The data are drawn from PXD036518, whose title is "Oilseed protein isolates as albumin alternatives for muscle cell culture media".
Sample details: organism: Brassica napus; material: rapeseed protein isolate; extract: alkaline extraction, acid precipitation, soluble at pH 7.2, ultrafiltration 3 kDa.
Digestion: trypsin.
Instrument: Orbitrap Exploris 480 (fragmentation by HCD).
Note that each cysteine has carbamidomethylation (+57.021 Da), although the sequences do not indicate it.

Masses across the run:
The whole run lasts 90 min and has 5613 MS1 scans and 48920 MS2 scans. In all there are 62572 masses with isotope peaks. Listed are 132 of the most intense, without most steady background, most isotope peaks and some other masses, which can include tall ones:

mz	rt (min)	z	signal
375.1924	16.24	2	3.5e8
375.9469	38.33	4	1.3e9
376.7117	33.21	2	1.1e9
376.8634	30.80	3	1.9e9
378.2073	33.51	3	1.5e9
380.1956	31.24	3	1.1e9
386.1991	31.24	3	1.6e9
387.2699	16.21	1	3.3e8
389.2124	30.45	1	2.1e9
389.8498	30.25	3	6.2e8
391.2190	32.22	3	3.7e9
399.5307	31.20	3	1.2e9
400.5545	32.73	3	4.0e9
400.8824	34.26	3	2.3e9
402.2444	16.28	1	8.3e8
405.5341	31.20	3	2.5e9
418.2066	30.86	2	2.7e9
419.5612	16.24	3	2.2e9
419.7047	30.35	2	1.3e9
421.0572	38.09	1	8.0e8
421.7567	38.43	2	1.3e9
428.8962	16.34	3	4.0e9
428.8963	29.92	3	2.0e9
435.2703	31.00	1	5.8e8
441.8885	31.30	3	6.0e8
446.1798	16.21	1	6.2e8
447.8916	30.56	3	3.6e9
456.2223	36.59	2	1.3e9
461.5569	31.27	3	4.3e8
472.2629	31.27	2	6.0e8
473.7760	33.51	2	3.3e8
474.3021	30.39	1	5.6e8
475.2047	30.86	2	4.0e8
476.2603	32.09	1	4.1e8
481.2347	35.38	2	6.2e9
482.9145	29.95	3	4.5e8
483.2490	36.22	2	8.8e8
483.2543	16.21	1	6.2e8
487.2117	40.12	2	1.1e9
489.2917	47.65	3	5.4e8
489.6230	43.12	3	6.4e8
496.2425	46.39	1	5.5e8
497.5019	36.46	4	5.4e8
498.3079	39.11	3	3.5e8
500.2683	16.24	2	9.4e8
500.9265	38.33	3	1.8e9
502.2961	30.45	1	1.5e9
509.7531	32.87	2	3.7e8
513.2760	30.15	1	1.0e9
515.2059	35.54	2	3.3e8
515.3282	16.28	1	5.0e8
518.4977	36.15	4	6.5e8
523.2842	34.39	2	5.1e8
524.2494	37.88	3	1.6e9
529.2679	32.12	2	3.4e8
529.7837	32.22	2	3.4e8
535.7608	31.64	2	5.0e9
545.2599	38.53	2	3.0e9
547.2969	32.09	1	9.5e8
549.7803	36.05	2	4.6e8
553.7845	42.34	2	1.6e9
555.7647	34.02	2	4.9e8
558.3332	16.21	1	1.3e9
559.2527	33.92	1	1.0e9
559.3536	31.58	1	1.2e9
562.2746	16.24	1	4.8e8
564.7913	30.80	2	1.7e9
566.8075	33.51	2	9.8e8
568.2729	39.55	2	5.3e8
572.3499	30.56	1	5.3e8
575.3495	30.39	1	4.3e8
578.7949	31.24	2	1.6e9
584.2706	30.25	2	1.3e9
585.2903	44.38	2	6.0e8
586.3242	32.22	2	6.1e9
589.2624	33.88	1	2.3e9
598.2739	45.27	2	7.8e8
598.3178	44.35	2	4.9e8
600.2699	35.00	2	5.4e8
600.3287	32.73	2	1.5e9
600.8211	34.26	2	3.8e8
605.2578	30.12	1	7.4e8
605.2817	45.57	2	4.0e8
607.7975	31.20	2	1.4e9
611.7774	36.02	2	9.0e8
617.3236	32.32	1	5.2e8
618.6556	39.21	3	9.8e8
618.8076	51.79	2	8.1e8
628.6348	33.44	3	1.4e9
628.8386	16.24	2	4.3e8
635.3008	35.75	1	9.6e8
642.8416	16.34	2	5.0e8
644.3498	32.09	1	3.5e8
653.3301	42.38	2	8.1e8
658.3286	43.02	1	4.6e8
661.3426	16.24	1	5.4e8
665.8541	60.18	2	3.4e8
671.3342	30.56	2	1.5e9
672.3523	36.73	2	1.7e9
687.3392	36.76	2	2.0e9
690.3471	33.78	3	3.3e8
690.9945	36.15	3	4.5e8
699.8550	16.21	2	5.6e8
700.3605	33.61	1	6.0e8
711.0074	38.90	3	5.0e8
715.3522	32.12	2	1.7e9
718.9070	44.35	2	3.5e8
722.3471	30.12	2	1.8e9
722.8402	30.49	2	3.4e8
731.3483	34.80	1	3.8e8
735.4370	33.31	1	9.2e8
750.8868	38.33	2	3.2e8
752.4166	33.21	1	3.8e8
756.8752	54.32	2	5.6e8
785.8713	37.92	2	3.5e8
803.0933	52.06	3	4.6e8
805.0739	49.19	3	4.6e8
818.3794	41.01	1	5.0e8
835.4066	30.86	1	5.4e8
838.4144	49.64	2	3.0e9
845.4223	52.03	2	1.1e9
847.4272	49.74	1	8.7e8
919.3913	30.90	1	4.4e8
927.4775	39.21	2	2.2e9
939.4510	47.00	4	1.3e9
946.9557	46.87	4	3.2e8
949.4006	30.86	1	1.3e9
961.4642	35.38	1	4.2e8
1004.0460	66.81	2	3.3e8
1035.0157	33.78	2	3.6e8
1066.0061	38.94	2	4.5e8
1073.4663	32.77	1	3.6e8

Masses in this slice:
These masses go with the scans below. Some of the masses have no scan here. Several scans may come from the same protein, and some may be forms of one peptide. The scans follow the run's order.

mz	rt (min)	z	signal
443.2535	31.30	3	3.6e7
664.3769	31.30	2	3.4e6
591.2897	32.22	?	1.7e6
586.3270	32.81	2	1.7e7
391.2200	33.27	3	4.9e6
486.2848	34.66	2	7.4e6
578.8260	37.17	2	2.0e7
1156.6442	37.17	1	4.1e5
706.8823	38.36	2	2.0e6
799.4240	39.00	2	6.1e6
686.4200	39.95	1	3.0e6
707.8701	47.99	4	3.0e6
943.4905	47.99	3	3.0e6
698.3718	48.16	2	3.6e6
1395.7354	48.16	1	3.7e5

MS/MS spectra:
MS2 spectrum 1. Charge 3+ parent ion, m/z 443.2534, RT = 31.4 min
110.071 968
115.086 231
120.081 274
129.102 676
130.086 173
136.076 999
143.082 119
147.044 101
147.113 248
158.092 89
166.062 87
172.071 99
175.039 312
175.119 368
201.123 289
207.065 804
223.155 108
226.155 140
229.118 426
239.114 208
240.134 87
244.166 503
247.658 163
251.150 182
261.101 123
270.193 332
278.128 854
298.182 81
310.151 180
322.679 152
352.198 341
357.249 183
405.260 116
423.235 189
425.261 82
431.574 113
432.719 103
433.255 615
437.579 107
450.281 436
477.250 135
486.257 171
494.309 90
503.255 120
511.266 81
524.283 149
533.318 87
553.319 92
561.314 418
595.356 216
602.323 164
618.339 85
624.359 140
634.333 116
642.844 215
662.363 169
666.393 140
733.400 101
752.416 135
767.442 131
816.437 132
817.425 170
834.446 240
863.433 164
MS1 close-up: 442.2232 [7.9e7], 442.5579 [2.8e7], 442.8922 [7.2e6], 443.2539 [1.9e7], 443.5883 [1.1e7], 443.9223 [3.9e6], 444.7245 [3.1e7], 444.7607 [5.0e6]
Leading candidate: RIYQTATHLPK
Confidence in the match: 0.99
Peak labels:
m/z 110.071: imm. H
m/z 129.102: y1-H2O
m/z 130.086: y1-NH3
m/z 136.076: imm. Y
m/z 147.113: y1
m/z 223.155: internal HL-CO
m/z 226.155: y2-H2O
m/z 239.114: internal TH
m/z 244.166: y2
m/z 247.658: y4^2+
m/z 251.150: internal HL
m/z 270.193: b2
m/z 298.182: y5^2+
m/z 310.151: internal ATH
m/z 322.679: b5-H2O^2+
m/z 352.198: internal THL
m/z 357.249: y3
m/z 405.260: a3
m/z 423.235: internal ATHL
m/z 433.255: b3
m/z 437.579: precursor-NH3^3+
m/z 477.250: b8-H2O^2+
m/z 486.257: b8^2+
m/z 494.309: y4
m/z 533.318: a4
m/z 561.314: b4
m/z 595.356: y5
m/z 662.363: b5
m/z 666.393: y6
m/z 733.400: b6
m/z 767.442: y7
m/z 816.437: b7-H2O
m/z 817.425: b7-NH3
m/z 834.446: b7

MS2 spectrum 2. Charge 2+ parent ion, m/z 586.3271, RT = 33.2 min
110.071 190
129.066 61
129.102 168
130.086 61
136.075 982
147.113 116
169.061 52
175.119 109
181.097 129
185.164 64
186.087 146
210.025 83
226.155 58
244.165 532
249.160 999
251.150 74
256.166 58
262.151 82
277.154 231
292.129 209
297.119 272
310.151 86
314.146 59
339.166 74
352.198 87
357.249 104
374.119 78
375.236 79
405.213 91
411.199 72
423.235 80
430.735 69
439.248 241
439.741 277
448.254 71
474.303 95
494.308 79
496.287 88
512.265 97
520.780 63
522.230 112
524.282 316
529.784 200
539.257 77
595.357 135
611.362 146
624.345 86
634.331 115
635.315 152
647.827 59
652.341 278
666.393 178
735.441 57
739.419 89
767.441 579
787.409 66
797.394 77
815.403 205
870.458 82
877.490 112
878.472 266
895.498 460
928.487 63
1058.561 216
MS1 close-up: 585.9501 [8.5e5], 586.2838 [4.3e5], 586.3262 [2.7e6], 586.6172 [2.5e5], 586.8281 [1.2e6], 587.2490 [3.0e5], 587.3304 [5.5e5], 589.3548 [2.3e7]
Compared with scan 1, this peptide measures about 156.10 Da lighter. Shared peaks include that scan's y1, y2, y3, y4, y5, y6 and y7. Moved by the same mass: scan 1's b3 to 277.154 (b2 here), b4 to 405.213 (b3 here).
Leading candidate: IYQTATHLPK
Confidence in the match: 0.99
Peak labels:
m/z 110.071: imm. H
m/z 129.102: y1-H2O
m/z 130.086: y1-NH3
m/z 136.075: imm. Y
m/z 147.113: y1
m/z 226.155: y2-H2O
m/z 244.165: y2
m/z 249.160: a2
m/z 251.150: internal HL
m/z 277.154: b2
m/z 292.129: internal YQ
m/z 310.151: internal ATH
m/z 352.198: internal THL
m/z 357.249: y3
m/z 405.213: b3
m/z 411.199: internal TATH
m/z 423.235: internal ATHL
m/z 439.248: y8-H2O^2+
m/z 439.741: y8-NH3^2+
m/z 448.254: y8^2+
m/z 494.308: y4
m/z 520.780: y9-H2O^2+
m/z 529.784: y9^2+
m/z 595.357: y5
m/z 666.393: y6
m/z 767.441: y7
m/z 787.409: a7
m/z 797.394: b7-H2O
m/z 815.403: b7
m/z 877.490: y8-H2O
m/z 878.472: y8-NH3
m/z 895.498: y8
m/z 928.487: b8
m/z 1058.561: y9

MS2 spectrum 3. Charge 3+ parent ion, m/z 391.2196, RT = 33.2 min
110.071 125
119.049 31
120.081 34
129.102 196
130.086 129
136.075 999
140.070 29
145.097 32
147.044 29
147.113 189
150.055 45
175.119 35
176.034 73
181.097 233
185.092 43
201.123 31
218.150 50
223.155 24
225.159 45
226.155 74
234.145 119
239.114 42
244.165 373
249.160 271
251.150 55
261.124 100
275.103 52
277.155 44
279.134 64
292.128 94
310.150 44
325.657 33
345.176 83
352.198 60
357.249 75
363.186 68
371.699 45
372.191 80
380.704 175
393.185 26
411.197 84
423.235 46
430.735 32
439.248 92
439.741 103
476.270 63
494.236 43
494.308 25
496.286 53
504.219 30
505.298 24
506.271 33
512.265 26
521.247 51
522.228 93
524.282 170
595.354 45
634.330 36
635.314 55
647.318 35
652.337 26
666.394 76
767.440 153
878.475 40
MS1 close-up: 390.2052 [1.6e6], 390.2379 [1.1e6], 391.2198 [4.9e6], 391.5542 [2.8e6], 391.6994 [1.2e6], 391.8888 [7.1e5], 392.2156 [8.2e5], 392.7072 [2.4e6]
Same neutral mass as scan 2, at another charge and at about the same time. Recurring here: that scan's b2, y1, y2, y3, y4, y5, y6 and y7.
Leading candidate: IYQTATHLPK
Confidence in the match: 0.99
Peak labels:
m/z 110.071: imm. H
m/z 129.102: y1-H2O
m/z 130.086: y1-NH3
m/z 136.075: imm. Y
m/z 147.113: y1
m/z 223.155: internal HL-CO
m/z 226.155: y2-H2O
m/z 239.114: internal TH
m/z 244.165: y2
m/z 249.160: a2
m/z 251.150: internal HL
m/z 277.155: b2
m/z 292.128: internal YQ
m/z 310.150: internal ATH
m/z 352.198: internal THL
m/z 357.249: y3
m/z 411.197: internal TATH
m/z 423.235: internal ATHL
m/z 439.248: y8-H2O^2+
m/z 439.741: y8-NH3^2+
m/z 494.308: y4
m/z 595.354: y5
m/z 666.394: y6
m/z 767.440: y7
m/z 878.475: y8-NH3

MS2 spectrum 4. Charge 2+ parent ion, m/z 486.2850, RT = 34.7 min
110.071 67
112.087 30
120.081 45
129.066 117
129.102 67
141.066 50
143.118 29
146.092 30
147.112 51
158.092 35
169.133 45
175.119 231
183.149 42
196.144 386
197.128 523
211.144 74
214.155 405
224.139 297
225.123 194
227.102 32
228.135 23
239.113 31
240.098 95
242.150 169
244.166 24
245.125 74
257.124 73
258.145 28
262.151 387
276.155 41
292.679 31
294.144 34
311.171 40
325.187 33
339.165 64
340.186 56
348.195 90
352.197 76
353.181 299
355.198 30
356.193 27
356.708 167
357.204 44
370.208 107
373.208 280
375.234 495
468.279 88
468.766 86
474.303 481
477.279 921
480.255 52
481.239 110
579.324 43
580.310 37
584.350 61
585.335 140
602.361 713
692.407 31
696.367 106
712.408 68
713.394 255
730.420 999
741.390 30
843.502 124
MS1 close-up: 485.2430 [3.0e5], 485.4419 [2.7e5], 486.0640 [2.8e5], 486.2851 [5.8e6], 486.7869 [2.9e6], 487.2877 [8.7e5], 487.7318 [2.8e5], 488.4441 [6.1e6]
Leading candidate: QLQQVISR
Confidence in the match: 0.99
Peak labels:
m/z 112.087: imm. R-NH3
m/z 158.092: y1-NH3
m/z 175.119: y1
m/z 214.155: a2
m/z 224.139: b2-H2O
m/z 225.123: b2-NH3
m/z 228.135: internal QV
m/z 242.150: b2
m/z 245.125: y2-NH3
m/z 257.124: internal QQ
m/z 262.151: y2
m/z 292.679: y5-H2O^2+
m/z 352.197: b3-H2O
m/z 353.181: b3-NH3
m/z 356.193: internal QQV
m/z 356.708: y6-H2O^2+
m/z 357.204: y6-NH3^2+
m/z 370.208: b3
m/z 375.234: y3
m/z 474.303: y4
m/z 477.279: precursor-H2O^2+
m/z 480.255: b4-H2O
m/z 481.239: b4-NH3
m/z 579.324: b5-H2O
m/z 580.310: b5-NH3
m/z 584.350: y5-H2O
m/z 585.335: y5-NH3
m/z 602.361: y5
m/z 692.407: b6-H2O
m/z 712.408: y6-H2O
m/z 713.394: y6-NH3
m/z 730.420: y6
m/z 843.502: y7

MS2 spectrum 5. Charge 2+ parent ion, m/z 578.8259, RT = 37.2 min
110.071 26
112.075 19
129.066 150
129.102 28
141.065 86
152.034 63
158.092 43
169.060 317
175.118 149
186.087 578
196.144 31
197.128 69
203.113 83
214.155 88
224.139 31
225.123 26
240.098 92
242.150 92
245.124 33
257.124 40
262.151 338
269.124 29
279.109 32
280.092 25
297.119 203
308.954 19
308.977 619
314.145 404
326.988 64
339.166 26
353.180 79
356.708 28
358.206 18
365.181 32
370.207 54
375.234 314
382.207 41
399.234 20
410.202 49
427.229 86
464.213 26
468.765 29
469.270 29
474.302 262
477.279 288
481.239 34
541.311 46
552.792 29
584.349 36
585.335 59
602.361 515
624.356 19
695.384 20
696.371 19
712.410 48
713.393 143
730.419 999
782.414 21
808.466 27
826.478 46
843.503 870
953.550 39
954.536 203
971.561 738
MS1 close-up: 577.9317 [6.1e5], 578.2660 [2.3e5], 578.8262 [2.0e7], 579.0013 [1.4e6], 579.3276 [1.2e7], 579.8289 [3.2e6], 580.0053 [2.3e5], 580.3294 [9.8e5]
Against scan 4, this peptide measures about 185.08 Da heavier. The peaks in common include scan 4's y1, y2, y3, y4, y5, y6 and y7. Moved by the same mass: that scan's b2 to 427.229 (b4 here).
Leading candidate: GQQLQQVISR
Confidence in the match: 0.99
Peak labels:
m/z 158.092: a2
m/z 169.060: b2-NH3
m/z 175.118: y1
m/z 186.087: b2
m/z 214.155: internal QL-CO
m/z 242.150: internal QL
m/z 245.124: y2-NH3
m/z 257.124: internal QQ
m/z 262.151: y2
m/z 297.119: b3-NH3
m/z 314.145: b3
m/z 356.708: y6-H2O^2+
m/z 358.206: y3-NH3
m/z 370.207: internal QQL
m/z 375.234: y3
m/z 399.234: a4
m/z 410.202: b4-NH3
m/z 427.229: b4
m/z 474.302: y4
m/z 477.279: y8-H2O^2+
m/z 541.311: y9-H2O^2+
m/z 584.349: y5-H2O
m/z 585.335: y5-NH3
m/z 602.361: y5
m/z 712.410: y6-H2O
m/z 713.393: y6-NH3
m/z 730.419: y6
m/z 782.414: b7
m/z 826.478: y7-NH3
m/z 843.503: y7
m/z 953.550: y8-H2O
m/z 954.536: y8-NH3
m/z 971.561: y8

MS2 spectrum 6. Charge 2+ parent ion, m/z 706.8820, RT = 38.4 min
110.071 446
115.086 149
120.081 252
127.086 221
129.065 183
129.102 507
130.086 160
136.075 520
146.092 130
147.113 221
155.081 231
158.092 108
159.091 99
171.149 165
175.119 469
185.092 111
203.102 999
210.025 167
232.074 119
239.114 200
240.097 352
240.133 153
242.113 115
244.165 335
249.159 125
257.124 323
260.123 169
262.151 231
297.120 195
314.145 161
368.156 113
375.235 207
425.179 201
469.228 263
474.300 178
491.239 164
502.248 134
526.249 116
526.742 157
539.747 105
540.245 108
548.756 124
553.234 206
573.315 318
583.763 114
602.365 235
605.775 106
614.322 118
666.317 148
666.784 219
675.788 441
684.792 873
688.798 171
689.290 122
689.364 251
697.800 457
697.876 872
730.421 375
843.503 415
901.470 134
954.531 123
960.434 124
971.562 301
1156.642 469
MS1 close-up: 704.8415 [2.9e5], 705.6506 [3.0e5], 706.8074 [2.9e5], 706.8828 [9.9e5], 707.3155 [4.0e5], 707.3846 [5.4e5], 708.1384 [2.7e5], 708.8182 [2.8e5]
Relative to scan 5, this peptide measures about 256.11 Da heavier. The peaks in common include scan 5's y1, y2, y3, y4, y5, y6, y7 and y8.
Leading candidate: QQGQQLQQVISR
Confidence in the match: 0.99
Peak labels:
m/z 158.092: y1-NH3
m/z 175.119: y1
m/z 239.114: b2-H2O
m/z 240.097: b2-NH3
m/z 257.124: b2
m/z 262.151: y2
m/z 297.120: b3-NH3
m/z 314.145: b3
m/z 375.235: y3
m/z 425.179: b4-NH3
m/z 474.300: y4
m/z 553.234: b5-NH3
m/z 602.365: y5
m/z 666.317: b6-NH3
m/z 697.876: precursor-H2O^2+
m/z 730.421: y6
m/z 843.503: y7
m/z 954.531: y8-NH3
m/z 971.562: y8
m/z 1156.642: y10

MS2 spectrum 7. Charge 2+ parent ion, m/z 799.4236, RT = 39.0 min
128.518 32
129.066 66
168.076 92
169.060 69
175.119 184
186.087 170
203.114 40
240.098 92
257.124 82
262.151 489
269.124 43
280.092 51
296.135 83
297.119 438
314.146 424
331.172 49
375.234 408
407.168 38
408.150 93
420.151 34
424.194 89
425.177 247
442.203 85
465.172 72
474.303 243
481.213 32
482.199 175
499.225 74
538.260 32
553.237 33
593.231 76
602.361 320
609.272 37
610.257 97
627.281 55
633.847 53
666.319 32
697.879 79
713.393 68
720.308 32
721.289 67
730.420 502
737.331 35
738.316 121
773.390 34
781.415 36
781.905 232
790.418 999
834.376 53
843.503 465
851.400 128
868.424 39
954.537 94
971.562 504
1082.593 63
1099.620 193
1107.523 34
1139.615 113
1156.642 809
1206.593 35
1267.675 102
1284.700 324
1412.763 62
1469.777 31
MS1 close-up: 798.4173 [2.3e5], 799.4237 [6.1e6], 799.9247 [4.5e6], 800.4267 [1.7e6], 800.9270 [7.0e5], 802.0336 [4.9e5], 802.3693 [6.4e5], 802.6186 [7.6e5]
Relative to scan 6, the neutral mass is about 185.08 Da heavier. The peaks in common include scan 6's y2, y3, y4, y5, y6, y7, y8 and y10. Shifted by that mass: scan 6's b2 to 442.203 (b4 here), b3 to 499.225 (b5 here).
Leading candidate: QGQQGQQLQQVISR
Confidence in the match: 0.99
Peak labels:
m/z 168.076: b2-H2O
m/z 169.060: b2-NH3
m/z 175.119: y1
m/z 186.087: b2
m/z 257.124: internal QQ
m/z 262.151: y2
m/z 296.135: b3-H2O
m/z 297.119: b3-NH3
m/z 314.146: b3
m/z 375.234: y3
m/z 424.194: b4-H2O
m/z 425.177: b4-NH3
m/z 442.203: b4
m/z 474.303: y4
m/z 481.213: b5-H2O
m/z 482.199: b5-NH3
m/z 499.225: b5
m/z 602.361: y5
m/z 609.272: b6-H2O
m/z 610.257: b6-NH3
m/z 627.281: b6
m/z 633.847: y11-H2O^2+
m/z 697.879: y12-H2O^2+
m/z 713.393: y6-NH3
m/z 730.420: y6
m/z 737.331: b7-H2O
m/z 738.316: b7-NH3
m/z 790.418: precursor-H2O^2+
m/z 843.503: y7
m/z 851.400: b8-NH3
m/z 868.424: b8
m/z 954.537: y8-NH3
m/z 971.562: y8
m/z 1082.593: y9-NH3
m/z 1099.620: y9
m/z 1107.523: b10-NH3
m/z 1139.615: y10-NH3
m/z 1156.642: y10
m/z 1206.593: b11-NH3
m/z 1267.675: y11-NH3
m/z 1284.700: y11
m/z 1412.763: y12
m/z 1469.777: y13

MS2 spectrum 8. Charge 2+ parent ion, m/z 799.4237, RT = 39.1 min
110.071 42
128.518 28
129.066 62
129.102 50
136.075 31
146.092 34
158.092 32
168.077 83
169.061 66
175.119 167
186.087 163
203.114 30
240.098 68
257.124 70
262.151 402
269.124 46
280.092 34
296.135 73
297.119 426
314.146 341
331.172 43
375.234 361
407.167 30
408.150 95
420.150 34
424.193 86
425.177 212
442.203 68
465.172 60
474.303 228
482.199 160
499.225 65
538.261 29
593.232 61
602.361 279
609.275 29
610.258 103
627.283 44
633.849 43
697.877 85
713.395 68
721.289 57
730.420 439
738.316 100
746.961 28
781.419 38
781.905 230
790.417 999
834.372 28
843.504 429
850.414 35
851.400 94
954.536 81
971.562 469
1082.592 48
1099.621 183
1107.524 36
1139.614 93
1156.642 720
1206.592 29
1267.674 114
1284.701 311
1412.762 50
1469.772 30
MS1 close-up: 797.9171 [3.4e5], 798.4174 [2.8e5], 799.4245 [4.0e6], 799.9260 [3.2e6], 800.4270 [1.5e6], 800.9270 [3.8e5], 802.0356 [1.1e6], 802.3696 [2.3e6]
The same precursor as scan 7 and at about the same time. The peaks in common include scan 7's y6, y7, y8, y9, y10, y11, y12 and y13.
Leading candidate: QGQQGQQLQQVISR
Confidence in the match: 0.99
Peak labels:
m/z 158.092: a2
m/z 168.077: b2-H2O
m/z 169.061: b2-NH3
m/z 175.119: y1
m/z 186.087: b2
m/z 257.124: internal QQ
m/z 262.151: y2
m/z 296.135: b3-H2O
m/z 297.119: b3-NH3
m/z 314.146: b3
m/z 375.234: y3
m/z 424.193: b4-H2O
m/z 425.177: b4-NH3
m/z 442.203: b4
m/z 474.303: y4
m/z 482.199: b5-NH3
m/z 499.225: b5
m/z 602.361: y5
m/z 609.275: b6-H2O
m/z 610.258: b6-NH3
m/z 627.283: b6
m/z 633.849: y11-H2O^2+
m/z 697.877: y12-H2O^2+
m/z 713.395: y6-NH3
m/z 730.420: y6
m/z 738.316: b7-NH3
m/z 790.417: precursor-H2O^2+
m/z 843.504: y7
m/z 850.414: b8-H2O
m/z 851.400: b8-NH3
m/z 954.536: y8-NH3
m/z 971.562: y8
m/z 1082.592: y9-NH3
m/z 1099.621: y9
m/z 1107.524: b10-NH3
m/z 1139.614: y10-NH3
m/z 1156.642: y10
m/z 1206.592: b11-NH3
m/z 1267.674: y11-NH3
m/z 1284.701: y11
m/z 1412.762: y12
m/z 1469.772: y13

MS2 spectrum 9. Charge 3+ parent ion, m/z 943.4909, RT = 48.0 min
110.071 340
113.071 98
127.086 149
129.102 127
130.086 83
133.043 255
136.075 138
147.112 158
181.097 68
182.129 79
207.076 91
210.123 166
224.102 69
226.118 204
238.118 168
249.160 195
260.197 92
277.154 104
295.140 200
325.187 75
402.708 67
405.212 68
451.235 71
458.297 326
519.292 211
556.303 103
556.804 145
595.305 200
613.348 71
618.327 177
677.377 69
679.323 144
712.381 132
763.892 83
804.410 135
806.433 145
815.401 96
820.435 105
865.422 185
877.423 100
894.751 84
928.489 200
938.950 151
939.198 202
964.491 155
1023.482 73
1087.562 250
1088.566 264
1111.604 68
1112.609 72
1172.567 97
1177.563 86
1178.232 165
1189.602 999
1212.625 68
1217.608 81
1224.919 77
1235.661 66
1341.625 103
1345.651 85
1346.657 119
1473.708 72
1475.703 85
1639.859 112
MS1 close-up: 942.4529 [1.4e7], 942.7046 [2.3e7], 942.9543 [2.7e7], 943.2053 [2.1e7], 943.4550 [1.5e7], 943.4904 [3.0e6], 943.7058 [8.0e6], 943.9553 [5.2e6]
Against scan 2, the neutral mass is about 1656.81 Da heavier. Shared peaks include scan 2's b2, b3, b7, b8 and y1.
Leading candidate: IYQTATHLPKVCNIPQVSVCPFQK
Confidence in the match: 0.90
Peak labels:
m/z 110.071: imm. H
m/z 129.102: y1-H2O
m/z 130.086: y1-NH3
m/z 133.043: imm. C(cam)
m/z 136.075: imm. Y
m/z 147.112: y1
m/z 226.118: internal PQ
m/z 249.160: a2
m/z 277.154: b2
m/z 325.187: internal NIP
m/z 405.212: b3
m/z 519.292: y4
m/z 595.305: y10^2+
m/z 679.323: y5
m/z 712.381: internal PKVCNI
m/z 763.892: b13^2+
m/z 815.401: b7
m/z 820.435: b14^2+
m/z 865.422: y7
m/z 928.489: b8
m/z 964.491: y8
m/z 1172.567: y10-NH3
m/z 1189.602: y10
m/z 1212.625: y21^2+
m/z 1639.859: b14

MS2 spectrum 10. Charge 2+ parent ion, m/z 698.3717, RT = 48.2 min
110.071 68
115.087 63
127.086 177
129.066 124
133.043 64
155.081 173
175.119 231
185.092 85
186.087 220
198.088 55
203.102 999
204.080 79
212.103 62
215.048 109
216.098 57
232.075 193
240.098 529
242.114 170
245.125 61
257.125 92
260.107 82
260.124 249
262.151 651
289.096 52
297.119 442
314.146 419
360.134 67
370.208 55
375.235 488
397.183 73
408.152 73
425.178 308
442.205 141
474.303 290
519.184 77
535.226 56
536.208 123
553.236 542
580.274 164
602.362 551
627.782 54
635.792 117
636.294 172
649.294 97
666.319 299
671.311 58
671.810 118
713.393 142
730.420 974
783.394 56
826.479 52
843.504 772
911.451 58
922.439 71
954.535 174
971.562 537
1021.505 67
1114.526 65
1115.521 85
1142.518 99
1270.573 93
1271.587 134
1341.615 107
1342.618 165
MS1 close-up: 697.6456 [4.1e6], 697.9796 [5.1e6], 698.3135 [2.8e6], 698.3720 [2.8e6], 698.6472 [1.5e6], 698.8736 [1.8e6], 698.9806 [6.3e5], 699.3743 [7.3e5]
Relative to scan 6, this peptide measures about 17.02 Da lighter. The peaks in common include that scan's y1, y2, y3, y4, y5, y6, y7 and y8. Moved by the same mass: scan 6's b2 to 240.098, b3 to 297.119.
Leading candidate: (pyro)-QQGQQLQQVISR
Confidence in the match: 0.99
Peak labels:
m/z 175.119: y1
m/z 186.087: internal QG
m/z 212.103: a2
m/z 240.098: b2
m/z 245.125: y2-NH3
m/z 257.125: internal QQ
m/z 262.151: y2
m/z 297.119: b3
m/z 314.146: internal QGQ
m/z 370.208: internal QQL
m/z 375.235: y3
m/z 397.183: a4
m/z 408.152: b4-NH3
m/z 425.178: b4
m/z 442.205: internal QGQQ
m/z 474.303: y4
m/z 535.226: b5-H2O
m/z 536.208: b5-NH3
m/z 553.236: b5
m/z 602.362: y5
m/z 649.294: b6-NH3
m/z 666.319: b6
m/z 713.393: y6-NH3
m/z 730.420: y6
m/z 826.479: y7-NH3
m/z 843.504: y7
m/z 922.439: b8
m/z 954.535: y8-NH3
m/z 971.562: y8
m/z 1021.505: b9

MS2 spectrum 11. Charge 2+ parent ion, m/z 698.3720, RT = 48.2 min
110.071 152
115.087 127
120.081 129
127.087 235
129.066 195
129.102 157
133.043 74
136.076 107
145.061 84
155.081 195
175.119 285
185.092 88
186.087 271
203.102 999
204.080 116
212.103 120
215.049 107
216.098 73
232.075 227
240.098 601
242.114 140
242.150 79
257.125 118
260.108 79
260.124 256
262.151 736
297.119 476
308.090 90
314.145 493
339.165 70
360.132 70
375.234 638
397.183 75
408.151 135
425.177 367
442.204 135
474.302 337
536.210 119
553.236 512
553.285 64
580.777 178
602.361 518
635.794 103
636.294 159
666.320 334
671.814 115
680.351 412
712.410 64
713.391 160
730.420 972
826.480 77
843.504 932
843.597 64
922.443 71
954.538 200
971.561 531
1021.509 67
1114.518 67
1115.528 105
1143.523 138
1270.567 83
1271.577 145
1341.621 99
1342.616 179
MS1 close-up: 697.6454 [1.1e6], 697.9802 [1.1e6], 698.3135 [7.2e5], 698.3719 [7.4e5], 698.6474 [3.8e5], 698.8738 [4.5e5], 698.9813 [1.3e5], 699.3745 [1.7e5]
Same precursor as scan 10 and at about the same time. Recurring here: scan 10's y1, y2, y3, y4, y5, y6, y7 and y8.
Leading candidate: (pyro)-QQGQQLQQVISR
Confidence in the match: 0.99
Peak labels:
m/z 175.119: y1
m/z 186.087: internal QG
m/z 212.103: a2
m/z 240.098: b2
m/z 242.150: internal QL
m/z 257.125: internal QQ
m/z 262.151: y2
m/z 297.119: b3
m/z 314.145: internal QGQ
m/z 375.234: y3
m/z 397.183: a4
m/z 408.151: b4-NH3
m/z 425.177: b4
m/z 442.204: internal QGQQ
m/z 474.302: y4
m/z 536.210: b5-NH3
m/z 553.236: b5
m/z 602.361: y5
m/z 666.320: b6
m/z 712.410: y6-H2O
m/z 713.391: y6-NH3
m/z 730.420: y6
m/z 826.480: y7-NH3
m/z 843.504: y7
m/z 922.443: b8
m/z 954.538: y8-NH3
m/z 971.561: y8
m/z 1021.509: b9

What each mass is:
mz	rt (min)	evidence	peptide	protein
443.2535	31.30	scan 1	RIYQTATHLPK	NAP1 (or a close relative)
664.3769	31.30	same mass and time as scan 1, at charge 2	RIYQTATHLPK	NAP1 (or a close relative)
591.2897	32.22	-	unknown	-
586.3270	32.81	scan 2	IYQTATHLPK	NAP1 (or a close relative)
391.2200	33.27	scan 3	IYQTATHLPK	NAP1 (or a close relative)
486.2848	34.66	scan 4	QLQQVISR	NAP1 (or a close relative)
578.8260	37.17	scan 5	GQQLQQVISR	NAP1 (or a close relative)
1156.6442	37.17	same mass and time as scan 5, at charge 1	GQQLQQVISR	NAP1 (or a close relative)
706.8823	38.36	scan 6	QQGQQLQQVISR	NAP1 (or a close relative)
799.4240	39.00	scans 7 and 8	QGQQGQQLQQVISR	NAP1 (or a close relative)
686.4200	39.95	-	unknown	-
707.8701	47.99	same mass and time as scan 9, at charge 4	IYQTATHLPKVCNIPQVSVCPFQK	NAP1 (or a close relative)
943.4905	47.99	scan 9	IYQTATHLPKVCNIPQVSVCPFQK	NAP1 (or a close relative)
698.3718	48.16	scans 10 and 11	(pyro)-QQGQQLQQVISR	NAP1 (or a close relative)
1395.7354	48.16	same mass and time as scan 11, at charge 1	(pyro)-QQGQQLQQVISR	NAP1 (or a close relative)

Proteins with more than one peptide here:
- Scans 1, 2, 3, 4, 5, 6, 7, 8, 9, 10 and 11: 7 peptides of Napin (NAP1, P17333). These scans cover residues 136-173 of its 180 residues. Each could also come from a close relative.